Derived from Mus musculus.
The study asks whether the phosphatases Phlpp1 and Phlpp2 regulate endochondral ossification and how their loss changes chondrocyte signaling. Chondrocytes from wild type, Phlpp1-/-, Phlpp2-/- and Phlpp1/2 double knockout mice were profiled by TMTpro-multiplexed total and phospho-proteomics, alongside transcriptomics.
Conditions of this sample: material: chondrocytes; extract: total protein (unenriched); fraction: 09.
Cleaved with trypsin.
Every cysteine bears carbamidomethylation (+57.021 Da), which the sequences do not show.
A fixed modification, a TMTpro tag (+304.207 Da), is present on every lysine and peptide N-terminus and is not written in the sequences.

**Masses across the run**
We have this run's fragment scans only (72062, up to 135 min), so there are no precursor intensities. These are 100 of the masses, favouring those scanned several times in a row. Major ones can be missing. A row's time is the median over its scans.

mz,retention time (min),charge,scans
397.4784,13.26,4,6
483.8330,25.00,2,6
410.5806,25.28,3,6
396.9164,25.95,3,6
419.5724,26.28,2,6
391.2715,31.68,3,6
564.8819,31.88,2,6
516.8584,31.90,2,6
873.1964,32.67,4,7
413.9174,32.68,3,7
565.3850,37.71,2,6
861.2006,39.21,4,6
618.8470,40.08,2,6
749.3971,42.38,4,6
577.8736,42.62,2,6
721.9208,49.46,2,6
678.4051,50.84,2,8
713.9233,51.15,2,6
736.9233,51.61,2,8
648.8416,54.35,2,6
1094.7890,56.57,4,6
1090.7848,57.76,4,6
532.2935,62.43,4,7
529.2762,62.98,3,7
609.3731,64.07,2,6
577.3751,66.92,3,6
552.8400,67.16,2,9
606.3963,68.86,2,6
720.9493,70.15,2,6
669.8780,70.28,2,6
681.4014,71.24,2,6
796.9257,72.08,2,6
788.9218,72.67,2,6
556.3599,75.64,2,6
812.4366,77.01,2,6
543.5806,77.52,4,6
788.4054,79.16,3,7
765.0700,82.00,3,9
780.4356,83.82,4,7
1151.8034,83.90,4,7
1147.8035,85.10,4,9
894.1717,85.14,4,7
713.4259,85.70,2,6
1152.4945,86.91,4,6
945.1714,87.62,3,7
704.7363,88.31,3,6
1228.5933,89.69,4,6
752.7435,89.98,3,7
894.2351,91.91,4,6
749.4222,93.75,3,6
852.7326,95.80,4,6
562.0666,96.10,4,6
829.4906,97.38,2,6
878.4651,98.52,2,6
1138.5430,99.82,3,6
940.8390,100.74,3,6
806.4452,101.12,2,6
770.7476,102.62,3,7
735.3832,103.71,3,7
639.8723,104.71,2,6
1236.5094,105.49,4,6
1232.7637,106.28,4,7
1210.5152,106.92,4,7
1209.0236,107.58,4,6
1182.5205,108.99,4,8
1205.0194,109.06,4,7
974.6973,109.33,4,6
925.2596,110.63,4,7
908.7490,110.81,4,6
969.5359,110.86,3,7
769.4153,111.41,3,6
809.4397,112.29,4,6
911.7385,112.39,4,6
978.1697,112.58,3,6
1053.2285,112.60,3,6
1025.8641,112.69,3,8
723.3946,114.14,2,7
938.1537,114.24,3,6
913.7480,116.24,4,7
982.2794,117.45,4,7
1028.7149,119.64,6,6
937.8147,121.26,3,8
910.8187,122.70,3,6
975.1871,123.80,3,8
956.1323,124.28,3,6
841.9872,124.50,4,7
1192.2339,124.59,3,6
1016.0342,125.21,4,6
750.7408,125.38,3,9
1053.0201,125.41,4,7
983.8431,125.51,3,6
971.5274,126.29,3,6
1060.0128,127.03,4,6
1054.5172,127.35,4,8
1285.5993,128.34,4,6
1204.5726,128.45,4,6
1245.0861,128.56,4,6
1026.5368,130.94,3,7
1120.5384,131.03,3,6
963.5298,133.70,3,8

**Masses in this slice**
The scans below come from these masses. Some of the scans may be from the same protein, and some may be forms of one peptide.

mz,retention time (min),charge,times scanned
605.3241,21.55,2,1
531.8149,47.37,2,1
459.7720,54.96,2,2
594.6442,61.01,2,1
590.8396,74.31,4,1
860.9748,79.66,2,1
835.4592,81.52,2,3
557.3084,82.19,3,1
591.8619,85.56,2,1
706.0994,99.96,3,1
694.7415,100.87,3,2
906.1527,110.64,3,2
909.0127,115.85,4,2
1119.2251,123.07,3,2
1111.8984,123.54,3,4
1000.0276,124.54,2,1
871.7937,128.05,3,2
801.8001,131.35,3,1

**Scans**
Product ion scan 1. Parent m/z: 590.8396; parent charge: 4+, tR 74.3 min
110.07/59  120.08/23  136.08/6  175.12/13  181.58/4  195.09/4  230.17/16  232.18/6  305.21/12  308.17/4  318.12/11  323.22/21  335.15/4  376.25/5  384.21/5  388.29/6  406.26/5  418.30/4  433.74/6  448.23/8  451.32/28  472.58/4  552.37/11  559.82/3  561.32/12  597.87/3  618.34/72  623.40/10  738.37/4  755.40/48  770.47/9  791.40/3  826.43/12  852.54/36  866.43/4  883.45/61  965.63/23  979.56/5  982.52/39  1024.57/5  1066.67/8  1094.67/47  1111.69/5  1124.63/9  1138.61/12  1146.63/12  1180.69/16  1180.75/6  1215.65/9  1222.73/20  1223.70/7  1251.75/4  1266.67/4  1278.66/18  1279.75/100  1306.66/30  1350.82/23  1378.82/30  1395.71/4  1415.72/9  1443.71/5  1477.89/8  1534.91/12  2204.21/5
Candidate sequences:
- KDLEQGVVGAHGLLCR (firm, 99%)
Annotation:
110.07/59 [H immonium]  120.08/23 [none]  136.08/6 [none]  175.12/13 [y1]  181.58/4 [none]  195.09/4 [internal HG]  230.17/16 [none]  232.18/6 [none]  305.21/12 [cleaved tag]  308.17/4 [internal HGL]  318.12/11 [y2-NH3]  323.22/21 [none]  335.15/4 [y2]  376.25/5 [none]  384.21/5 [none]  388.29/6 [none]  406.26/5 [none]  418.30/4 [none]  433.74/6 [none]  448.23/8 [y3]  451.32/28 [none]  472.58/4 [none]  552.37/11 [none]  559.82/3 [none]  561.32/12 [y4]  597.87/3 [none]  618.34/72 [y5]  623.40/10 [none]  738.37/4 [y6-NH3]  755.40/48 [y6]  770.47/9 [none]  791.40/3 [none]  826.43/12 [y7]  852.54/36 [b2]  866.43/4 [y8-NH3]  883.45/61 [y8]  965.63/23 [b3]  979.56/5 [none]  982.52/39 [y9]  1024.57/5 [none]  1066.67/8 [a4]  1094.67/47 [b4]  1111.69/5 [none]  1124.63/9 [none]  1138.61/12 [y11]  1146.63/12 [none]  1180.69/16 [none]  1180.75/6 [none]  1215.65/9 [none]  1222.73/20 [b5]  1223.70/7 [none]  1251.75/4 [a6]  1266.67/4 [y12]  1278.66/18 [none]  1279.75/100 [b6]  1306.66/30 [none]  1350.82/23 [a7]  1378.82/30 [b7]  1395.71/4 [y13]  1415.72/9 [none]  1443.71/5 [none]  1477.89/8 [b8]  1534.91/12 [b9]  2204.21/5 [none]

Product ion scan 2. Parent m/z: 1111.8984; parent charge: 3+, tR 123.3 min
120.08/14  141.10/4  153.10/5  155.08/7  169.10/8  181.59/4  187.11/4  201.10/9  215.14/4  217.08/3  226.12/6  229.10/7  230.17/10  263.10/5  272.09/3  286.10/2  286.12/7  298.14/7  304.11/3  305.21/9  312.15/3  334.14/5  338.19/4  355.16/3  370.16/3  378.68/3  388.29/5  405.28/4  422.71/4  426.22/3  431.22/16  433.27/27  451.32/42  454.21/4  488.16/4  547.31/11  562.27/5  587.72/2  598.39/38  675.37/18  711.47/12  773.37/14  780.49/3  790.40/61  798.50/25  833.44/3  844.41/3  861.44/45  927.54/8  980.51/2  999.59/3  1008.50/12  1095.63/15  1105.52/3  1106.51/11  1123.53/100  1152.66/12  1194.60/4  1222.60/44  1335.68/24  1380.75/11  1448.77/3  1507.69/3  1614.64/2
Candidate sequences:
- QNQDAFDVIITDSSDPMGPAESLFK (firm, 99%)
Annotation:
120.08/14 [F immonium]  141.10/4 [internal PA-CO]  153.10/5 [none]  155.08/7 [internal GP]  169.10/8 [internal PA]  181.59/4 [none]  187.11/4 [none]  201.10/9 [internal PM-CO]  215.14/4 [internal IT]  217.08/3 [internal TD]  226.12/6 [internal GPA]  229.10/7 [internal PM]  230.17/10 [none]  263.10/5 [internal FD]  272.09/3 [none]  286.10/2 [internal TDS-H2O]  286.12/7 [internal PMG]  298.14/7 [internal PAE]  304.11/3 [internal TDS]  305.21/9 [cleaved tag]  312.15/3 [none]  334.14/5 [internal DAF]  338.19/4 [none]  355.16/3 [internal GPAE]  370.16/3 [none]  378.68/3 [none]  388.29/5 [none]  405.28/4 [a1]  422.71/4 [none]  426.22/3 [none]  431.22/16 [none]  433.27/27 [b1]  451.32/42 [y1]  454.21/4 [internal PMGPA]  488.16/4 [none]  547.31/11 [b2]  562.27/5 [none]  587.72/2 [none]  598.39/38 [y2]  675.37/18 [b3]  711.47/12 [y3]  773.37/14 [b4-NH3]  780.49/3 [y4-H2O]  790.40/61 [b4]  798.50/25 [y4]  833.44/3 [a5]  844.41/3 [b5-NH3]  861.44/45 [b5]  927.54/8 [y5]  980.51/2 [a6]  999.59/3 [none]  1008.50/12 [b6]  1095.63/15 [y7]  1105.52/3 [b7-H2O]  1106.51/11 [b7-NH3]  1123.53/100 [b7]  1152.66/12 [y8]  1194.60/4 [a8]  1222.60/44 [b8]  1335.68/24 [b9]  1380.75/11 [y10]  1448.77/3 [b10]  1507.69/3 [none]  1614.64/2 [none]

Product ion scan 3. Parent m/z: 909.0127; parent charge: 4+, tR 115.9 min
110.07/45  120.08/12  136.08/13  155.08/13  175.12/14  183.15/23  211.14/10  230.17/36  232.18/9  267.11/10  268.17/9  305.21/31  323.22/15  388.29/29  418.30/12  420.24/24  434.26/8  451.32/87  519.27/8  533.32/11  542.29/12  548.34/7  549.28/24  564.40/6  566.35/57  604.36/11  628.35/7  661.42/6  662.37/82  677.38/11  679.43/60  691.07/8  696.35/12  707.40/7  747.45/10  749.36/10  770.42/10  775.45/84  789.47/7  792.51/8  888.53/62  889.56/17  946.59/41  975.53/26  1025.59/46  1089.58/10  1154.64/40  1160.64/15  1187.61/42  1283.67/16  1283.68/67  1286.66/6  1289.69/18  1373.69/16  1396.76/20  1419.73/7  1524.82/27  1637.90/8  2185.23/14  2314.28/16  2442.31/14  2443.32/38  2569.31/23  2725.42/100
Candidate sequences:
- DIEIIHEELQLKDEEMIGPILDK (firm, 99%)
Annotation:
110.07/45 [H immonium]  120.08/12 [none]  136.08/13 [none]  155.08/13 [internal GP]  175.12/14 [none]  183.15/23 [internal PI-CO]  211.14/10 [internal PI]  230.17/36 [none]  232.18/9 [none]  267.11/10 [internal HE]  268.17/9 [internal IGP]  305.21/31 [cleaved tag]  323.22/15 [none]  388.29/29 [none]  418.30/12 [none]  420.24/24 [b1]  434.26/8 [none]  451.32/87 [y1]  519.27/8 [none]  533.32/11 [b2]  542.29/12 [none]  548.34/7 [y2-H2O]  549.28/24 [none]  564.40/6 [none]  566.35/57 [y2]  604.36/11 [none]  628.35/7 [none]  661.42/6 [y3-H2O]  662.37/82 [b3]  677.38/11 [none]  679.43/60 [y3]  691.07/8 [none]  696.35/12 [none]  707.40/7 [none]  747.45/10 [a4]  749.36/10 [none]  770.42/10 [none]  775.45/84 [b4]  789.47/7 [none]  792.51/8 [y4]  888.53/62 [b5]  889.56/17 [none]  946.59/41 [y6]  975.53/26 [none]  1025.59/46 [b6]  1089.58/10 [none]  1154.64/40 [b7]  1160.64/15 [none]  1187.61/42 [none]  1283.67/16 [none]  1283.68/67 [b8]  1286.66/6 [none]  1289.69/18 [none]  1373.69/16 [none]  1396.76/20 [b9]  1419.73/7 [none]  1524.82/27 [b10]  1637.90/8 [b11]  2185.23/14 [b13]  2314.28/16 [b14]  2442.31/14 [none]  2443.32/38 [b15]  2569.31/23 [none]  2725.42/100 [none]
Looks chimeric with: EDFPQKWPDLLTEMVNR/3 at m/z 909.49, with y1 175.12, y4 519.27, b2 549.28, b3 696.35, y6 749.36, y8 975.53, y10 1187.61, y11 1373.69

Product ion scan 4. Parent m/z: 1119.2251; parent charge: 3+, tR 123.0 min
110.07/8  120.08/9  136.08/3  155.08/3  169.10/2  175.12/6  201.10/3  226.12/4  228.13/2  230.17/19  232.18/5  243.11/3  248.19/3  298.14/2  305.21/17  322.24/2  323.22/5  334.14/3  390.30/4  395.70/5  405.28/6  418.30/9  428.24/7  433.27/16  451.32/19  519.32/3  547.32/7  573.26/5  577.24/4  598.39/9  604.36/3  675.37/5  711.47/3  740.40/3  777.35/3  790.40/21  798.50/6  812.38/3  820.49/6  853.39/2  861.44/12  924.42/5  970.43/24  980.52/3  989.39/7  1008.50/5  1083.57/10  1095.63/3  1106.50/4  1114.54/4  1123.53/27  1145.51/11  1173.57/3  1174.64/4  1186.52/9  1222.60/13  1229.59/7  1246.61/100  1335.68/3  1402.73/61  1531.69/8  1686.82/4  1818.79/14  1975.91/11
Relative to scan 2, the neutral mass is about 21.98 Da heavier. Shared peaks include that scan's b7, b8, b9, y1, y2, y3, y4 and y7.
Candidate sequences:
- QNQDAFDVIITDSSDPMGPAESLFK + a sodium ion in place of a proton (+21.982 Da) (site open) (good, 90%)
Annotation:
110.07/8 [none]  120.08/9 [F immonium]  136.08/3 [none]  155.08/3 [none]  169.10/2 [none]  175.12/6 [none]  201.10/3 [none]  226.12/4 [internal GPA]  228.13/2 [none]  230.17/19 [none]  232.18/5 [none]  243.11/3 [none]  248.19/3 [none]  298.14/2 [internal PAE]  305.21/17 [cleaved tag]  322.24/2 [none]  323.22/5 [none]  334.14/3 [internal DAF]  390.30/4 [none]  395.70/5 [none]  405.28/6 [a1]  418.30/9 [none]  428.24/7 [none]  433.27/16 [b1]  451.32/19 [y1]  519.32/3 [a2]  547.32/7 [b2]  573.26/5 [none]  577.24/4 [none]  598.39/9 [y2]  604.36/3 [none]  675.37/5 [b3]  711.47/3 [y3]  740.40/3 [none]  777.35/3 [none]  790.40/21 [b4]  798.50/6 [y4]  812.38/3 [none]  820.49/6 [none]  853.39/2 [none]  861.44/12 [b5]  924.42/5 [none]  970.43/24 [none]  980.52/3 [a6]  989.39/7 [none]  1008.50/5 [b6]  1083.57/10 [none]  1095.63/3 [y7]  1106.50/4 [b7-NH3]  1114.54/4 [none]  1123.53/27 [b7]  1145.51/11 [none]  1173.57/3 [none]  1174.64/4 [none]  1186.52/9 [none]  1222.60/13 [b8]  1229.59/7 [none]  1246.61/100 [none]  1335.68/3 [b9]  1402.73/61 [none]  1531.69/8 [none]  1686.82/4 [b12]  1818.79/14 [none]  1975.91/11 [b15]

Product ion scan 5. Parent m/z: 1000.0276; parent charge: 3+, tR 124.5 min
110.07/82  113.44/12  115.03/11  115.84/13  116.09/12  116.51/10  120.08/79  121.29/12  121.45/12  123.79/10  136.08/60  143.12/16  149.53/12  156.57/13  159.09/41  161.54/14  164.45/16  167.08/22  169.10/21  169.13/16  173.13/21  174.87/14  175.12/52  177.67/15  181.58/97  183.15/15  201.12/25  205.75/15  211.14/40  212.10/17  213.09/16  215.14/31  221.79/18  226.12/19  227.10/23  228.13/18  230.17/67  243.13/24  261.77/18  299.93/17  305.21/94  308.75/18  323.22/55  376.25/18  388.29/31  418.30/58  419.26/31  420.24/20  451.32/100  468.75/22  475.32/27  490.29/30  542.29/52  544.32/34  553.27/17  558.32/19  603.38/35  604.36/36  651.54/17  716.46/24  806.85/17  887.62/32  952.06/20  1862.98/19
Candidate sequences: unknown

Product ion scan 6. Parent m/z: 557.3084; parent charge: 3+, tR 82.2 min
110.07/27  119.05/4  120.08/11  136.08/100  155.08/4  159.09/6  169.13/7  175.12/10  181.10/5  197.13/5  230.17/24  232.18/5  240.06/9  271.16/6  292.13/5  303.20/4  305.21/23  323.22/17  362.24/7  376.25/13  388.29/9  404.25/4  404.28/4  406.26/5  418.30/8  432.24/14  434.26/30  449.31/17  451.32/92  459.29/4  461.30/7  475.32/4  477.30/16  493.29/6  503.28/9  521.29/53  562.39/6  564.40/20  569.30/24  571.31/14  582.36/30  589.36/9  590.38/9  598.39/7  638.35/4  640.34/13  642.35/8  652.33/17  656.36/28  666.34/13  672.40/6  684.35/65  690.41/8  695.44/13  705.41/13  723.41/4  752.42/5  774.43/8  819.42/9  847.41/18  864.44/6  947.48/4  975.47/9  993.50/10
Candidate sequences:
- ESYYQLMK (firm, 99%)
Annotation:
110.07/27 [none]  119.05/4 [none]  120.08/11 [none]  136.08/100 [Y immonium]  155.08/4 [none]  159.09/6 [none]  169.13/7 [none]  175.12/10 [none]  181.10/5 [none]  197.13/5 [none]  230.17/24 [none]  232.18/5 [none]  240.06/9 [none]  271.16/6 [none]  292.13/5 [internal YQ]  303.20/4 [none]  305.21/23 [cleaved tag]  323.22/17 [none]  362.24/7 [none]  376.25/13 [none]  388.29/9 [none]  404.25/4 [none]  404.28/4 [none]  406.26/5 [a1]  418.30/8 [none]  432.24/14 [none]  434.26/30 [b1]  449.31/17 [none]  451.32/92 [y1]  459.29/4 [none]  461.30/7 [none]  475.32/4 [none]  477.30/16 [none]  493.29/6 [a2]  503.28/9 [b2-H2O]  521.29/53 [b2]  562.39/6 [none]  564.40/20 [none]  569.30/24 [none]  571.31/14 [none]  582.36/30 [y2]  589.36/9 [none]  590.38/9 [none]  598.39/7 [none]  638.35/4 [none]  640.34/13 [none]  642.35/8 [none]  652.33/17 [none]  656.36/28 [a3]  666.34/13 [b3-H2O]  672.40/6 [none]  684.35/65 [b3]  690.41/8 [none]  695.44/13 [y3]  705.41/13 [none]  723.41/4 [none]  752.42/5 [none]  774.43/8 [none]  819.42/9 [a4]  847.41/18 [b4]  864.44/6 [none]  947.48/4 [a5]  975.47/9 [b5]  993.50/10 [none]

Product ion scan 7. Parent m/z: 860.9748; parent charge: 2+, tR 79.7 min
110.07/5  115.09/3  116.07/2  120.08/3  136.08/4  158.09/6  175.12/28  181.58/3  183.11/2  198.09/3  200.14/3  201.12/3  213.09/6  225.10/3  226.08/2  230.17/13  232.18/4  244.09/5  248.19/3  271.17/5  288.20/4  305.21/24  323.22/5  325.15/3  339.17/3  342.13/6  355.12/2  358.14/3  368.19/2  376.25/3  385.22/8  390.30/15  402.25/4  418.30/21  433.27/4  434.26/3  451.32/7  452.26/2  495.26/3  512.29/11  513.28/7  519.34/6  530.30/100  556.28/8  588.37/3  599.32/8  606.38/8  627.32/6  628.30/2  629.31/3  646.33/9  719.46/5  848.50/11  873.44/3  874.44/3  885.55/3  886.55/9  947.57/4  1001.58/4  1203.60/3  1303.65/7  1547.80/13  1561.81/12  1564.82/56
Candidate sequences:
- ITSLEVEN[Deamidated]QNLR (firm, 99%)
Annotation:
110.07/5 [none]  115.09/3 [none]  116.07/2 [none]  120.08/3 [none]  136.08/4 [none]  158.09/6 [y1-NH3]  175.12/28 [y1]  181.58/3 [none]  183.11/2 [internal SL-H2O]  198.09/3 [none]  200.14/3 [none]  201.12/3 [internal SL]  213.09/6 [none]  225.10/3 [none]  226.08/2 [none]  230.17/13 [none]  232.18/4 [none]  244.09/5 [internal N[Deamidated]Q]  248.19/3 [none]  271.17/5 [y2-NH3]  288.20/4 [y2]  305.21/24 [cleaved tag]  323.22/5 [none]  325.15/3 [none]  339.17/3 [none]  342.13/6 [none]  355.12/2 [none]  358.14/3 [internal N[Deamidated]QN]  368.19/2 [none]  376.25/3 [none]  385.22/8 [y3-NH3]  390.30/15 [a1]  402.25/4 [y3]  418.30/21 [b1]  433.27/4 [none]  434.26/3 [none]  451.32/7 [none]  452.26/2 [none]  495.26/3 [none]  512.29/11 [y4-H2O]  513.28/7 [y4-NH3]  519.34/6 [b2]  530.30/100 [y4]  556.28/8 [none]  588.37/3 [b3-H2O]  599.32/8 [none]  606.38/8 [b3]  627.32/6 [none]  628.30/2 [y5-NH3]  629.31/3 [none]  646.33/9 [none]  719.46/5 [b4]  848.50/11 [b5]  873.44/3 [y7]  874.44/3 [y7 isotope]  885.55/3 [none]  886.55/9 [none]  947.57/4 [b6]  1001.58/4 [none]  1203.60/3 [none]  1303.65/7 [y11]  1547.80/13 [none]  1561.81/12 [none]  1564.82/56 [none]

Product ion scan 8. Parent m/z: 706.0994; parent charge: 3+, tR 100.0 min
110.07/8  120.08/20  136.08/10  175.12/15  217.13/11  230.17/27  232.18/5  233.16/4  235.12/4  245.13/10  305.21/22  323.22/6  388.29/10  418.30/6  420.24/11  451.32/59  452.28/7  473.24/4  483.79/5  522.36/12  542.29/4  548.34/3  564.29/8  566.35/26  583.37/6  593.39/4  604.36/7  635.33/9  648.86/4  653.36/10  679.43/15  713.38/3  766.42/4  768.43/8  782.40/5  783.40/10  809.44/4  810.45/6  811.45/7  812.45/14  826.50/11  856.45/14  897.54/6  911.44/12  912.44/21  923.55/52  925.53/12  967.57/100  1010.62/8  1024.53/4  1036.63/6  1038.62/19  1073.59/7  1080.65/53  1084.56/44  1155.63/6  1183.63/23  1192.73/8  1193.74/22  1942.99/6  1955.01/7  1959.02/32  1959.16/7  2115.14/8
Candidate sequences:
- DKDIIPFIDK (firm, 99%)
Annotation:
110.07/8 [none]  120.08/20 [F immonium]  136.08/10 [none]  175.12/15 [none]  217.13/11 [internal PF-CO]  230.17/27 [none]  232.18/5 [none]  233.16/4 [none]  235.12/4 [none]  245.13/10 [internal PF]  305.21/22 [cleaved tag]  323.22/6 [none]  388.29/10 [none]  418.30/6 [none]  420.24/11 [b1]  451.32/59 [y1]  452.28/7 [none]  473.24/4 [internal PFID]  483.79/5 [none]  522.36/12 [none]  542.29/4 [none]  548.34/3 [y2-H2O]  564.29/8 [none]  566.35/26 [y2]  583.37/6 [none]  593.39/4 [none]  604.36/7 [none]  635.33/9 [none]  648.86/4 [none]  653.36/10 [none]  679.43/15 [y3]  713.38/3 [none]  766.42/4 [none]  768.43/8 [none]  782.40/5 [none]  783.40/10 [none]  809.44/4 [none]  810.45/6 [none]  811.45/7 [none]  812.45/14 [none]  826.50/11 [y4]  856.45/14 [none]  897.54/6 [none]  911.44/12 [none]  912.44/21 [none]  923.55/52 [y5]  925.53/12 [none]  967.57/100 [b3]  1010.62/8 [none]  1024.53/4 [none]  1036.63/6 [y6]  1038.62/19 [none]  1073.59/7 [none]  1080.65/53 [b4]  1084.56/44 [none]  1155.63/6 [none]  1183.63/23 [none]  1192.73/8 [none]  1193.74/22 [b5]  1942.99/6 [none]  1955.01/7 [none]  1959.02/32 [none]  1959.16/7 [none]  2115.14/8 [none]

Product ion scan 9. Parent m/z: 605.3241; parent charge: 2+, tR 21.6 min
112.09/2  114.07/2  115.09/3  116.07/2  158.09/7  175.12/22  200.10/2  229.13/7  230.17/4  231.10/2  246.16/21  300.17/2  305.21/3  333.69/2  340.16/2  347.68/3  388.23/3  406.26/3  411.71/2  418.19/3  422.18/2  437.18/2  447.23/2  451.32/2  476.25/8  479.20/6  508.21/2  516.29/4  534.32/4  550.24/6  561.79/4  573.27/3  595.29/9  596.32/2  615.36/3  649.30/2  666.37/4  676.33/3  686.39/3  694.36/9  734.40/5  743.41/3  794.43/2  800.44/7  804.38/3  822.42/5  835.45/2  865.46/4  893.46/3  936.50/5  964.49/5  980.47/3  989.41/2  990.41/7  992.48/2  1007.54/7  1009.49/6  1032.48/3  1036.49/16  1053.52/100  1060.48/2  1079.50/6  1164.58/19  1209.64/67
Candidate sequences:
- TQAETEAR (firm, 99%)
Annotation:
112.09/2 [R-NH3 immonium]  114.07/2 [none]  115.09/3 [none]  116.07/2 [none]  158.09/7 [y1-NH3]  175.12/22 [y1]  200.10/2 [none]  229.13/7 [y2-NH3]  230.17/4 [none]  231.10/2 [none]  246.16/21 [y2]  300.17/2 [none]  305.21/3 [cleaved tag]  333.69/2 [none]  340.16/2 [none]  347.68/3 [none]  388.23/3 [none]  406.26/3 [b1]  411.71/2 [none]  418.19/3 [none]  422.18/2 [none]  437.18/2 [none]  447.23/2 [none]  451.32/2 [none]  476.25/8 [y4]  479.20/6 [none]  508.21/2 [none]  516.29/4 [none]  534.32/4 [b2]  550.24/6 [none]  561.79/4 [none]  573.27/3 [none]  595.29/9 [none]  596.32/2 [p-H2O++]  615.36/3 [none]  649.30/2 [none]  666.37/4 [none]  676.33/3 [y6]  686.39/3 [none]  694.36/9 [none]  734.40/5 [b4]  743.41/3 [none]  794.43/2 [none]  800.44/7 [none]  804.38/3 [y7]  822.42/5 [none]  835.45/2 [b5]  865.46/4 [none]  893.46/3 [none]  936.50/5 [a6]  964.49/5 [b6]  980.47/3 [none]  989.41/2 [none]  990.41/7 [none]  992.48/2 [none]  1007.54/7 [none]  1009.49/6 [none]  1032.48/3 [none]  1036.49/16 [none]  1053.52/100 [none]  1060.48/2 [none]  1079.50/6 [none]  1164.58/19 [none]  1209.64/67 [p]

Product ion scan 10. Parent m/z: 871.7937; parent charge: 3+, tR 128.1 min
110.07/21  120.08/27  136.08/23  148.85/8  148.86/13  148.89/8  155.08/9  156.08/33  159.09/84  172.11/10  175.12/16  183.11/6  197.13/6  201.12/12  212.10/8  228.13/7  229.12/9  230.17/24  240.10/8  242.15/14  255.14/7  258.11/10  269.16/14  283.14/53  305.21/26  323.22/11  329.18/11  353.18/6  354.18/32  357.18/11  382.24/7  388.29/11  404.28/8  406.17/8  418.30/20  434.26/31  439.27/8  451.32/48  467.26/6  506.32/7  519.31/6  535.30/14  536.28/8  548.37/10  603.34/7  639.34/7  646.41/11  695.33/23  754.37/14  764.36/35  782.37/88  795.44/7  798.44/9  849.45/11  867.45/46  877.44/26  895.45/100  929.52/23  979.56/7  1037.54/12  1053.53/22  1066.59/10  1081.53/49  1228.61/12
Candidate sequences:
- ETCSLWPGQALSLQVEQLLH (firm, 99%)
Annotation:
110.07/21 [H immonium]  120.08/27 [none]  136.08/23 [none]  148.85/8 [none]  148.86/13 [none]  148.89/8 [none]  155.08/9 [internal PG]  156.08/33 [y1]  159.09/84 [W immonium]  172.11/10 [none]  175.12/16 [none]  183.11/6 [internal SL-H2O]  197.13/6 [none]  201.12/12 [internal SL]  212.10/8 [none]  228.13/7 [internal QV]  229.12/9 [internal VE]  230.17/24 [none]  240.10/8 [internal EQ-H2O]  242.15/14 [internal LQ]  255.14/7 [none]  258.11/10 [internal EQ]  269.16/14 [y2]  283.14/53 [internal PGQ]  305.21/26 [cleaved tag]  323.22/11 [none]  329.18/11 [internal SLQ]  353.18/6 [none]  354.18/32 [internal PGQA]  357.18/11 [internal QVE]  382.24/7 [y3]  388.29/11 [none]  404.28/8 [none]  406.17/8 [none]  418.30/20 [none]  434.26/31 [b1]  439.27/8 [none]  451.32/48 [none]  467.26/6 [internal PGQAL]  506.32/7 [none]  519.31/6 [none]  535.30/14 [b2]  536.28/8 [none]  548.37/10 [none]  603.34/7 [none]  639.34/7 [y5]  646.41/11 [none]  695.33/23 [b3]  754.37/14 [a4]  764.36/35 [b4-H2O]  782.37/88 [b4]  795.44/7 [none]  798.44/9 [none]  849.45/11 [y7-NH3]  867.45/46 [a5]  877.44/26 [b5-H2O]  895.45/100 [b5]  929.52/23 [none]  979.56/7 [y8]  1037.54/12 [none]  1053.53/22 [a6]  1066.59/10 [y9]  1081.53/49 [b6]  1228.61/12 [none]

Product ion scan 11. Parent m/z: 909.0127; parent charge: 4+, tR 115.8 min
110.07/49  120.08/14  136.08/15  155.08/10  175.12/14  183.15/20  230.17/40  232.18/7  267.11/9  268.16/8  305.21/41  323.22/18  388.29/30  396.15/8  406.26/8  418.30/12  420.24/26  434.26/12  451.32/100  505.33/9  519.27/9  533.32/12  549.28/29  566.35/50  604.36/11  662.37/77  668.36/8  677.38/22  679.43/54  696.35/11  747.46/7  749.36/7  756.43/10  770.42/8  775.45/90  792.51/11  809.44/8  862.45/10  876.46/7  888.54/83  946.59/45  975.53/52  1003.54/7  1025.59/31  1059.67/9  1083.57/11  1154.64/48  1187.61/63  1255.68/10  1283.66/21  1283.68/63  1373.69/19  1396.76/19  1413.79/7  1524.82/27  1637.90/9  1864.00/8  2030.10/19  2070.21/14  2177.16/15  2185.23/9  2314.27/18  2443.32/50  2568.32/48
Same precursor as scan 3 and at about the same time. Shared peaks include that scan's b13, b14, b15, y1, y2, y3, y4 and y6.
Candidate sequences:
- DIEIIHEELQLKDEEMIGPILDK (firm, 99%)
Annotation:
110.07/49 [H immonium]  120.08/14 [none]  136.08/15 [none]  155.08/10 [internal GP]  175.12/14 [none]  183.15/20 [none]  230.17/40 [none]  232.18/7 [none]  267.11/9 [internal HE]  268.16/8 [internal IGP]  305.21/41 [cleaved tag]  323.22/18 [none]  388.29/30 [none]  396.15/8 [internal HEE]  406.26/8 [none]  418.30/12 [none]  420.24/26 [b1]  434.26/12 [none]  451.32/100 [y1]  505.33/9 [a2]  519.27/9 [none]  533.32/12 [b2]  549.28/29 [none]  566.35/50 [y2]  604.36/11 [none]  662.37/77 [b3]  668.36/8 [none]  677.38/22 [none]  679.43/54 [y3]  696.35/11 [none]  747.46/7 [a4]  749.36/7 [none]  756.43/10 [none]  770.42/8 [none]  775.45/90 [b4]  792.51/11 [y4]  809.44/8 [none]  862.45/10 [none]  876.46/7 [none]  888.54/83 [b5]  946.59/45 [y6]  975.53/52 [none]  1003.54/7 [none]  1025.59/31 [b6]  1059.67/9 [y7]  1083.57/11 [none]  1154.64/48 [b7]  1187.61/63 [none]  1255.68/10 [a8]  1283.66/21 [none]  1283.68/63 [b8]  1373.69/19 [none]  1396.76/19 [b9]  1413.79/7 [none]  1524.82/27 [b10]  1637.90/9 [b11]  1864.00/8 [none]  2030.10/19 [none]  2070.21/14 [b12]  2177.16/15 [none]  2185.23/9 [b13]  2314.27/18 [b14]  2443.32/50 [b15]  2568.32/48 [none]
Looks chimeric with: EDFPQKWPDLLTEMVNR/3 at m/z 909.49, with y1 175.12, y4 519.27, b2 549.28, b3 696.35, y6 749.36, y7 862.45, y8 975.53, y10 1187.61, y11 1373.69

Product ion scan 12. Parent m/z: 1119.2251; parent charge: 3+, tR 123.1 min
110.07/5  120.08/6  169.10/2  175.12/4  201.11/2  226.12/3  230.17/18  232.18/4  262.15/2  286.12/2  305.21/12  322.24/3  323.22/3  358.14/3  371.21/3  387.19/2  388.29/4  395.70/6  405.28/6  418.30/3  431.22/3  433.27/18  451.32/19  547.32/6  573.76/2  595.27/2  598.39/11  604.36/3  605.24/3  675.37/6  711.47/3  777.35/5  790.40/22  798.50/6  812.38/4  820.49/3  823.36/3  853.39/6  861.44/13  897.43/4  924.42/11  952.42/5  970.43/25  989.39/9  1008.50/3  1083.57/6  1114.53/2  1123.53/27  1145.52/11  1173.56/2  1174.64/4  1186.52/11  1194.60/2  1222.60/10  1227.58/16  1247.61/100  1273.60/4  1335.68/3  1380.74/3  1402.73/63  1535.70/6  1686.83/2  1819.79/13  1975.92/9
Same precursor as scan 4 and at about the same time. A modification may sit on another residue here, which would move the fragments between the two sites. Shared peaks include that scan's b6, b7, b8, b9, y1, y2, y3 and y4.
Candidate sequences:
- QNQDAFDVIITDSSDPMGPAESLFK and a sodium ion in place of a proton (+21.982 Da), position not fixed by the fragments (good, 90%)
Annotation:
110.07/5 [none]  120.08/6 [F immonium]  169.10/2 [none]  175.12/4 [none]  201.11/2 [none]  226.12/3 [internal GPA]  230.17/18 [none]  232.18/4 [none]  262.15/2 [none]  286.12/2 [internal PMG]  305.21/12 [cleaved tag]  322.24/3 [none]  323.22/3 [none]  358.14/3 [internal NQD]  371.21/3 [none]  387.19/2 [none]  388.29/4 [none]  395.70/6 [none]  405.28/6 [a1]  418.30/3 [none]  431.22/3 [none]  433.27/18 [b1]  451.32/19 [y1]  547.32/6 [b2]  573.76/2 [none]  595.27/2 [none]  598.39/11 [y2]  604.36/3 [none]  605.24/3 [internal PMGPAE[Cation:Na]]  675.37/6 [b3]  711.47/3 [y3]  777.35/5 [none]  790.40/22 [b4]  798.50/6 [y4]  812.38/4 [none]  820.49/3 [none]  823.36/3 [none]  853.39/6 [none]  861.44/13 [b5]  897.43/4 [none]  924.42/11 [none]  952.42/5 [none]  970.43/25 [none]  989.39/9 [none]  1008.50/3 [b6]  1083.57/6 [none]  1114.53/2 [none]  1123.53/27 [b7]  1145.52/11 [none]  1173.56/2 [none]  1174.64/4 [y8]  1186.52/11 [none]  1194.60/2 [a8]  1222.60/10 [b8]  1227.58/16 [none]  1247.61/100 [none]  1273.60/4 [none]  1335.68/3 [b9]  1380.74/3 [none]  1402.73/63 [y10]  1535.70/6 [none]  1686.83/2 [none]  1819.79/13 [none]  1975.92/9 [none]

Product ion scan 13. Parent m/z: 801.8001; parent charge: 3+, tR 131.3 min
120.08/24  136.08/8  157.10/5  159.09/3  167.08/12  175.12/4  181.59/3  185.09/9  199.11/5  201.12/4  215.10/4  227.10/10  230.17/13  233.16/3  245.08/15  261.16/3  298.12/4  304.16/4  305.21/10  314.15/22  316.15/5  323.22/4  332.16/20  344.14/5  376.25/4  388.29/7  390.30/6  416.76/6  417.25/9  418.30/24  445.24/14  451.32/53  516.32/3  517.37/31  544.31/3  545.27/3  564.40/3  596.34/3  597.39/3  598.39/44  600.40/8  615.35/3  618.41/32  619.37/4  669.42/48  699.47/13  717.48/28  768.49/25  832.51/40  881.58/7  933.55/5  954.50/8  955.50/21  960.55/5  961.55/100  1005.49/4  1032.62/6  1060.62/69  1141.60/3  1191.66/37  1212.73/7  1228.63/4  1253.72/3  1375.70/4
Candidate sequences:
- LVTVDEVMPSFLVAFK (firm, 99%)
Annotation:
120.08/24 [F immonium]  136.08/8 [none]  157.10/5 [internal PS-CO]  159.09/3 [none]  167.08/12 [internal PS-H2O]  175.12/4 [none]  181.59/3 [none]  185.09/9 [internal PS]  199.11/5 [none]  201.12/4 [internal VT]  215.10/4 [internal VD]  227.10/10 [none]  230.17/13 [none]  233.16/3 [internal FL-CO]  245.08/15 [internal DE]  261.16/3 [internal FL]  298.12/4 [none]  304.16/4 [none]  305.21/10 [cleaved tag]  314.15/22 [internal PSF-H2O]  316.15/5 [internal TVD]  323.22/4 [none]  332.16/20 [internal PSF]  344.14/5 [internal VDE]  376.25/4 [none]  388.29/7 [none]  390.30/6 [a1]  416.76/6 [none]  417.25/9 [none]  418.30/24 [b1]  445.24/14 [internal PSFL]  451.32/53 [y1]  516.32/3 [none]  517.37/31 [b2]  544.31/3 [internal PSFLV]  545.27/3 [none]  564.40/3 [none]  596.34/3 [none]  597.39/3 [none]  598.39/44 [y2]  600.40/8 [b3-H2O]  615.35/3 [internal PSFLVA]  618.41/32 [b3]  619.37/4 [none]  669.42/48 [y3]  699.47/13 [b4-H2O]  717.48/28 [b4]  768.49/25 [y4]  832.51/40 [b5]  881.58/7 [y5]  933.55/5 [a6]  954.50/8 [none]  955.50/21 [none]  960.55/5 [none]  961.55/100 [b6]  1005.49/4 [none]  1032.62/6 [a7]  1060.62/69 [b7]  1141.60/3 [none]  1191.66/37 [b8]  1212.73/7 [y8]  1228.63/4 [none]  1253.72/3 [none]  1375.70/4 [none]

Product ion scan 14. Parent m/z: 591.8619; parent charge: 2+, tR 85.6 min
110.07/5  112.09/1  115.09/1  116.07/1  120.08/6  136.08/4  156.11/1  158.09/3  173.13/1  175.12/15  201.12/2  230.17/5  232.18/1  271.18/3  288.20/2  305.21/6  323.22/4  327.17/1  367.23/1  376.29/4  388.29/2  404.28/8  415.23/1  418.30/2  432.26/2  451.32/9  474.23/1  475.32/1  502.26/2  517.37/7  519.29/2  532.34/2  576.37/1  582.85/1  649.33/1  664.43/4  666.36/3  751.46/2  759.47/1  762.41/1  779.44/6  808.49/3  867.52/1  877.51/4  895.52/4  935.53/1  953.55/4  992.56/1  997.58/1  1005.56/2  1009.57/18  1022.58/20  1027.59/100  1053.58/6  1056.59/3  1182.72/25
Candidate sequences:
- VLFSGSLR (firm, 99%)
Annotation:
110.07/5 [none]  112.09/1 [R-NH3 immonium]  115.09/1 [none]  116.07/1 [none]  120.08/6 [F immonium]  136.08/4 [none]  156.11/1 [none]  158.09/3 [y1-NH3]  173.13/1 [none]  175.12/15 [y1]  201.12/2 [none]  230.17/5 [none]  232.18/1 [none]  271.18/3 [y2-NH3]  288.20/2 [y2]  305.21/6 [cleaved tag]  323.22/4 [none]  327.17/1 [none]  367.23/1 [none]  376.29/4 [a1]  388.29/2 [none]  404.28/8 [b1]  415.23/1 [y4-NH3]  418.30/2 [none]  432.26/2 [y4]  451.32/9 [none]  474.23/1 [none]  475.32/1 [none]  502.26/2 [y5-NH3]  517.37/7 [b2]  519.29/2 [y5]  532.34/2 [none]  576.37/1 [none]  582.85/1 [p-H2O++]  649.33/1 [y6-NH3]  664.43/4 [b3]  666.36/3 [y6]  751.46/2 [b4]  759.47/1 [none]  762.41/1 [y7-NH3]  779.44/6 [y7]  808.49/3 [b5]  867.52/1 [a6]  877.51/4 [b6-H2O]  895.52/4 [b6]  935.53/1 [none]  953.55/4 [none]  992.56/1 [none]  997.58/1 [none]  1005.56/2 [none]  1009.57/18 [none]  1022.58/20 [none]  1027.59/100 [none]  1053.58/6 [none]  1056.59/3 [none]  1182.72/25 [p]

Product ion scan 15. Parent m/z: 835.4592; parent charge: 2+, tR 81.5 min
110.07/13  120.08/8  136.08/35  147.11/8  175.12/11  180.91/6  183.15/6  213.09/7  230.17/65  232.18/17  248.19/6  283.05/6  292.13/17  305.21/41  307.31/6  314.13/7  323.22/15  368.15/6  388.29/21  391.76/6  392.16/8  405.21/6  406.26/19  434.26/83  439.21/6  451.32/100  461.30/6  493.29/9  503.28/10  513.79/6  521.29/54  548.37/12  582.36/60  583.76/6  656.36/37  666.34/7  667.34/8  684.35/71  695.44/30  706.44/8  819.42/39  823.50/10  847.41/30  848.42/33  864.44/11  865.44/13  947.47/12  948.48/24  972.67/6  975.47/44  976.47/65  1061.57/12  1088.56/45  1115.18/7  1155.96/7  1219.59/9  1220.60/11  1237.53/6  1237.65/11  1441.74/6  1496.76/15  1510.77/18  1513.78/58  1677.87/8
Same neutral mass as scan 6, at another charge. Recurring here: that scan's b1, b2, b3, b4, b5, y1, y2 and y3.
Candidate sequences:
- ESYYQLMK (firm, 99%)
Annotation:
110.07/13 [none]  120.08/8 [none]  136.08/35 [Y immonium]  147.11/8 [none]  175.12/11 [none]  180.91/6 [none]  183.15/6 [none]  213.09/7 [none]  230.17/65 [none]  232.18/17 [none]  248.19/6 [none]  283.05/6 [none]  292.13/17 [internal YQ]  305.21/41 [cleaved tag]  307.31/6 [none]  314.13/7 [none]  323.22/15 [none]  368.15/6 [none]  388.29/21 [none]  391.76/6 [none]  392.16/8 [none]  405.21/6 [internal YQL]  406.26/19 [a1]  434.26/83 [b1]  439.21/6 [none]  451.32/100 [y1]  461.30/6 [none]  493.29/9 [a2]  503.28/10 [b2-H2O]  513.79/6 [none]  521.29/54 [b2]  548.37/12 [none]  582.36/60 [y2]  583.76/6 [none]  656.36/37 [a3]  666.34/7 [b3-H2O]  667.34/8 [none]  684.35/71 [b3]  695.44/30 [y3]  706.44/8 [none]  819.42/39 [a4]  823.50/10 [y4]  847.41/30 [b4]  848.42/33 [b4 isotope]  864.44/11 [none]  865.44/13 [none]  947.47/12 [a5]  948.48/24 [none]  972.67/6 [none]  975.47/44 [b5]  976.47/65 [none]  1061.57/12 [none]  1088.56/45 [b6]  1115.18/7 [none]  1155.96/7 [none]  1219.59/9 [b7]  1220.60/11 [none]  1237.53/6 [none]  1237.65/11 [none]  1441.74/6 [none]  1496.76/15 [none]  1510.77/18 [none]  1513.78/58 [none]  1677.87/8 [none]

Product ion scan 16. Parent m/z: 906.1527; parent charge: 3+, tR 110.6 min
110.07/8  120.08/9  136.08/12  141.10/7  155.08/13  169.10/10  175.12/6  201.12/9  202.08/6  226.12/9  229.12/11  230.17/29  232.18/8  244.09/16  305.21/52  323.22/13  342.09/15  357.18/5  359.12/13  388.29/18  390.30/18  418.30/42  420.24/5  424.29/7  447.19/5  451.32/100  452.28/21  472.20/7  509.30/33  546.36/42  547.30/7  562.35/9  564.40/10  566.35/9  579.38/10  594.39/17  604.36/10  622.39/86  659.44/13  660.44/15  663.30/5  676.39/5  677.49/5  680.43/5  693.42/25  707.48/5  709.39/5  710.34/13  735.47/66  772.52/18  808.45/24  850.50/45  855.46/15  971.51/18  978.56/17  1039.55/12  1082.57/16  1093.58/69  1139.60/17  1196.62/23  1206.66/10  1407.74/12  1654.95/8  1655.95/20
Candidate sequences:
- FGLLDQDLSNIGPAYDNQK (firm, 99%)
Annotation:
110.07/8 [none]  120.08/9 [F immonium]  136.08/12 [Y immonium]  141.10/7 [internal PA-CO]  155.08/13 [internal GP]  169.10/10 [internal PA]  175.12/6 [none]  201.12/9 [internal LS]  202.08/6 [internal SN]  226.12/9 [internal GPA]  229.12/11 [internal LD]  230.17/29 [none]  232.18/8 [none]  244.09/16 [internal DQ]  305.21/52 [cleaved tag]  323.22/13 [none]  342.09/15 [none]  357.18/5 [internal LDQ]  359.12/13 [internal DQD]  388.29/18 [none]  390.30/18 [none]  418.30/42 [none]  420.24/5 [none]  424.29/7 [a1]  447.19/5 [internal PAYD]  451.32/100 [y1]  452.28/21 [b1]  472.20/7 [internal LDQD]  509.30/33 [b2]  546.36/42 [none]  547.30/7 [none]  562.35/9 [y2-NH3]  564.40/10 [none]  566.35/9 [none]  579.38/10 [y2]  594.39/17 [a3]  604.36/10 [none]  622.39/86 [b3]  659.44/13 [none]  660.44/15 [none]  663.30/5 [none]  676.39/5 [y3-NH3]  677.49/5 [none]  680.43/5 [none]  693.42/25 [y3]  707.48/5 [a4]  709.39/5 [none]  710.34/13 [none]  735.47/66 [b4]  772.52/18 [none]  808.45/24 [y4]  850.50/45 [b5]  855.46/15 [none]  971.51/18 [y5]  978.56/17 [b6]  1039.55/12 [none]  1082.57/16 [none]  1093.58/69 [b7]  1139.60/17 [y7]  1196.62/23 [y8]  1206.66/10 [b8]  1407.74/12 [b10]  1654.95/8 [none]  1655.95/20 [none]

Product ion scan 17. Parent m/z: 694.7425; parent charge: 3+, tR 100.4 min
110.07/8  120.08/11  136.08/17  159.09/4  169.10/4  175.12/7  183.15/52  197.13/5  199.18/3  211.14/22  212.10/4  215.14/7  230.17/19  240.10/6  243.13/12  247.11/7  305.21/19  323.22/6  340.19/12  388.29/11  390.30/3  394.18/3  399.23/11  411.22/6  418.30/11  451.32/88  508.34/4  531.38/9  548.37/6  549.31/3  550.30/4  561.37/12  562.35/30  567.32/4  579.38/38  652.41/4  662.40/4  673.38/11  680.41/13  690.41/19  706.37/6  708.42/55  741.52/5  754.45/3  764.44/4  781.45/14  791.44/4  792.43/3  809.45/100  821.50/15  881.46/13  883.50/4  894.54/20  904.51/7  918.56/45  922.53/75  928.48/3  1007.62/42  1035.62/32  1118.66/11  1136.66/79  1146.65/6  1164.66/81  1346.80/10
Candidate sequences: no confident match

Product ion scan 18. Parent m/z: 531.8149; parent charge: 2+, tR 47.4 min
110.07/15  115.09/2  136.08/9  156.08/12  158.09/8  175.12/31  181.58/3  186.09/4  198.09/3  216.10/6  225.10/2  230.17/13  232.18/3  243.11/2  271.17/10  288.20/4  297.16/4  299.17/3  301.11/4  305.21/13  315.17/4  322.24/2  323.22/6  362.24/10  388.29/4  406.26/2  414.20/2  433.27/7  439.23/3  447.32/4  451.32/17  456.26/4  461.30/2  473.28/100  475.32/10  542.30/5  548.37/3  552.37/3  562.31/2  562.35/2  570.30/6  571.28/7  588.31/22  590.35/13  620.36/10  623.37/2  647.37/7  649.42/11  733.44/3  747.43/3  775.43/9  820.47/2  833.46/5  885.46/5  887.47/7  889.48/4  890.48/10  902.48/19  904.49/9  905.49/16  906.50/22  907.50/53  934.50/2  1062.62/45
Candidate sequences:
- GIN[Deamidated]GQLR (firm, 99%)
Annotation:
110.07/15 [none]  115.09/2 [none]  136.08/9 [none]  156.08/12 [none]  158.09/8 [y1-NH3]  175.12/31 [y1]  181.58/3 [none]  186.09/4 [none]  198.09/3 [none]  216.10/6 [none]  225.10/2 [none]  230.17/13 [none]  232.18/3 [none]  243.11/2 [none]  271.17/10 [y2-NH3]  288.20/4 [y2]  297.16/4 [none]  299.17/3 [internal GQL]  301.11/4 [internal N[Deamidated]GQ]  305.21/13 [cleaved tag]  315.17/4 [none]  322.24/2 [none]  323.22/6 [none]  362.24/10 [b1]  388.29/4 [none]  406.26/2 [none]  414.20/2 [internal IN[Deamidated]GQ]  433.27/7 [none]  439.23/3 [none]  447.32/4 [a2]  451.32/17 [none]  456.26/4 [y4-NH3]  461.30/2 [none]  473.28/100 [y4]  475.32/10 [b2]  542.30/5 [none]  548.37/3 [none]  552.37/3 [none]  562.31/2 [none]  562.35/2 [a3]  570.30/6 [none]  571.28/7 [y5-NH3]  588.31/22 [y5]  590.35/13 [b3]  620.36/10 [none]  623.37/2 [none]  647.37/7 [b4]  649.42/11 [none]  733.44/3 [none]  747.43/3 [a5]  775.43/9 [b5]  820.47/2 [none]  833.46/5 [none]  885.46/5 [none]  887.47/7 [none]  889.48/4 [none]  890.48/10 [none]  902.48/19 [none]  904.49/9 [none]  905.49/16 [none]  906.50/22 [none]  907.50/53 [none]  934.50/2 [none]  1062.62/45 [p]

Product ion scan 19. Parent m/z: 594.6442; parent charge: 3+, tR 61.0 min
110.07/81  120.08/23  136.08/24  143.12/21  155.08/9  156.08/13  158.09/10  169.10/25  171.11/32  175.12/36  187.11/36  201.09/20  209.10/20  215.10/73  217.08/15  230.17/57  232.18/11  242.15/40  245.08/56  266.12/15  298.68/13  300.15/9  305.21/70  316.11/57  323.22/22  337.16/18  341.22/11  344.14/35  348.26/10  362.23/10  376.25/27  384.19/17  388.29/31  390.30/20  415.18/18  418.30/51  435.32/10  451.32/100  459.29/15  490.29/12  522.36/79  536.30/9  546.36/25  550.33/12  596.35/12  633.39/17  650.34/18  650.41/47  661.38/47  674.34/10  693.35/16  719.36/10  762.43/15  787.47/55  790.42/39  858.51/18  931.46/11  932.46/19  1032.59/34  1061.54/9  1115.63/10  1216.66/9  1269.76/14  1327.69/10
Candidate sequences:
- GSSNSLPSQAFPER with an M+1 precursor (fair, 75%)
- something else (speculative, 25%)
Annotation:
110.07/81 [none]  120.08/23 [F immonium]  136.08/24 [none]  143.12/21 [none]  155.08/9 [none]  156.08/13 [none]  158.09/10 [y1-NH3]  169.10/25 [none]  171.11/32 [none]  175.12/36 [y1]  187.11/36 [none]  201.09/20 [none]  209.10/20 [none]  215.10/73 [none]  217.08/15 [none]  230.17/57 [none]  232.18/11 [none]  242.15/40 [none]  245.08/56 [none]  266.12/15 [none]  298.68/13 [none]  300.15/9 [none]  305.21/70 [cleaved tag]  316.11/57 [none]  323.22/22 [none]  337.16/18 [none]  341.22/11 [none]  344.14/35 [none]  348.26/10 [none]  362.23/10 [b1]  376.25/27 [none]  384.19/17 [y3-NH3]  388.29/31 [none]  390.30/20 [none]  415.18/18 [none]  418.30/51 [none]  435.32/10 [none]  451.32/100 [none]  459.29/15 [none]  490.29/12 [none]  522.36/79 [none]  536.30/9 [b3]  546.36/25 [none]  550.33/12 [none]  596.35/12 [none]  633.39/17 [none]  650.34/18 [b4]  650.41/47 [none]  661.38/47 [none]  674.34/10 [none]  693.35/16 [none]  719.36/10 [b5-H2O]  762.43/15 [none]  787.47/55 [none]  790.42/39 [none]  858.51/18 [none]  931.46/11 [y8]  932.46/19 [y8 isotope]  1032.59/34 [none]  1061.54/9 [none]  1115.63/10 [none]  1216.66/9 [none]  1269.76/14 [none]  1327.69/10 [none]

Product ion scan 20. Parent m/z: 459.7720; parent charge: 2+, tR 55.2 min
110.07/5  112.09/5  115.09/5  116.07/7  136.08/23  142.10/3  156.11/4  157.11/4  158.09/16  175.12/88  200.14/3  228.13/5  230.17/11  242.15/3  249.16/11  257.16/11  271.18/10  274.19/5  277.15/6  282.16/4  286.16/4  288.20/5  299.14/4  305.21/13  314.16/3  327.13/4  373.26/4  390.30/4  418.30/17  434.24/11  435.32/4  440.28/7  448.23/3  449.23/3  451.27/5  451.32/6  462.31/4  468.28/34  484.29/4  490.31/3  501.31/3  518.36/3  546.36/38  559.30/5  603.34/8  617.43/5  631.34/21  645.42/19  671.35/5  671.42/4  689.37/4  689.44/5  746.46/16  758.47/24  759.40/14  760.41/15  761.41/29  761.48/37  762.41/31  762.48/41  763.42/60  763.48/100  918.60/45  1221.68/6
Candidate sequences: no peptide assigned

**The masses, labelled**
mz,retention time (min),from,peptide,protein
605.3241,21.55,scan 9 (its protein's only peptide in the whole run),TQAETEAR,Cip2a (rests on one peptide)
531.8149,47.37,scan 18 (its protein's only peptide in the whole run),GIN[Deamidated]GQLR,Tbc1d5 (rests on one peptide)
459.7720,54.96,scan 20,unknown,-
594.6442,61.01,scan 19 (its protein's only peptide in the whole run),GSSNSLPSQAFPER with an M+1 precursor (uncertain),"Dnmbp, if the peptide is right (rests on one peptide)"
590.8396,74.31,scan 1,KDLEQGVVGAHGLLCR,Grhpr
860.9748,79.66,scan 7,ITSLEVEN[Deamidated]QNLR,Eef1d
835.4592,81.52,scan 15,ESYYQLMK,Srm
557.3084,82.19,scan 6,ESYYQLMK,Srm
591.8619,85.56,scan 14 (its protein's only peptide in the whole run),VLFSGSLR,Abcc1 (or a close relative) (rests on one peptide)
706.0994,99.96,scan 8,DKDIIPFIDK,Ash2l
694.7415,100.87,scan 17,unknown,-
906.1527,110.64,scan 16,FGLLDQDLSNIGPAYDNQK,Ash2l
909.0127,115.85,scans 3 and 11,DIEIIHEELQLKDEEMIGPILDK,Ola1
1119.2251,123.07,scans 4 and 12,QNQDAFDVIITDSSDPMGPAESLFK + a sodium ion in place of a proton (+21.982 Da) (site open),Srm
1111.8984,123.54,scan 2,QNQDAFDVIITDSSDPMGPAESLFK,Srm
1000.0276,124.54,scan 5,unknown,-
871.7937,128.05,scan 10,ETCSLWPGQALSLQVEQLLH,Srm
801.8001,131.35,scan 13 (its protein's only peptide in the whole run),LVTVDEVMPSFLVAFK,Lipt2 (rests on one peptide)

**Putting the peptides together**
- Scans 2, 4, 6, 10, 12 and 15: 3 peptides of Spermidine synthase (Srm, Q64674). These scans cover residues 23-42 and 162-194 of its 302 residues.
- Scans 8 and 16: 2 peptides of Set1/Ash2 histone methyltransferase complex subunit ASH2 (Ash2l, Q91X20). These scans cover residues 189-198 and 249-267 of its 623 residues.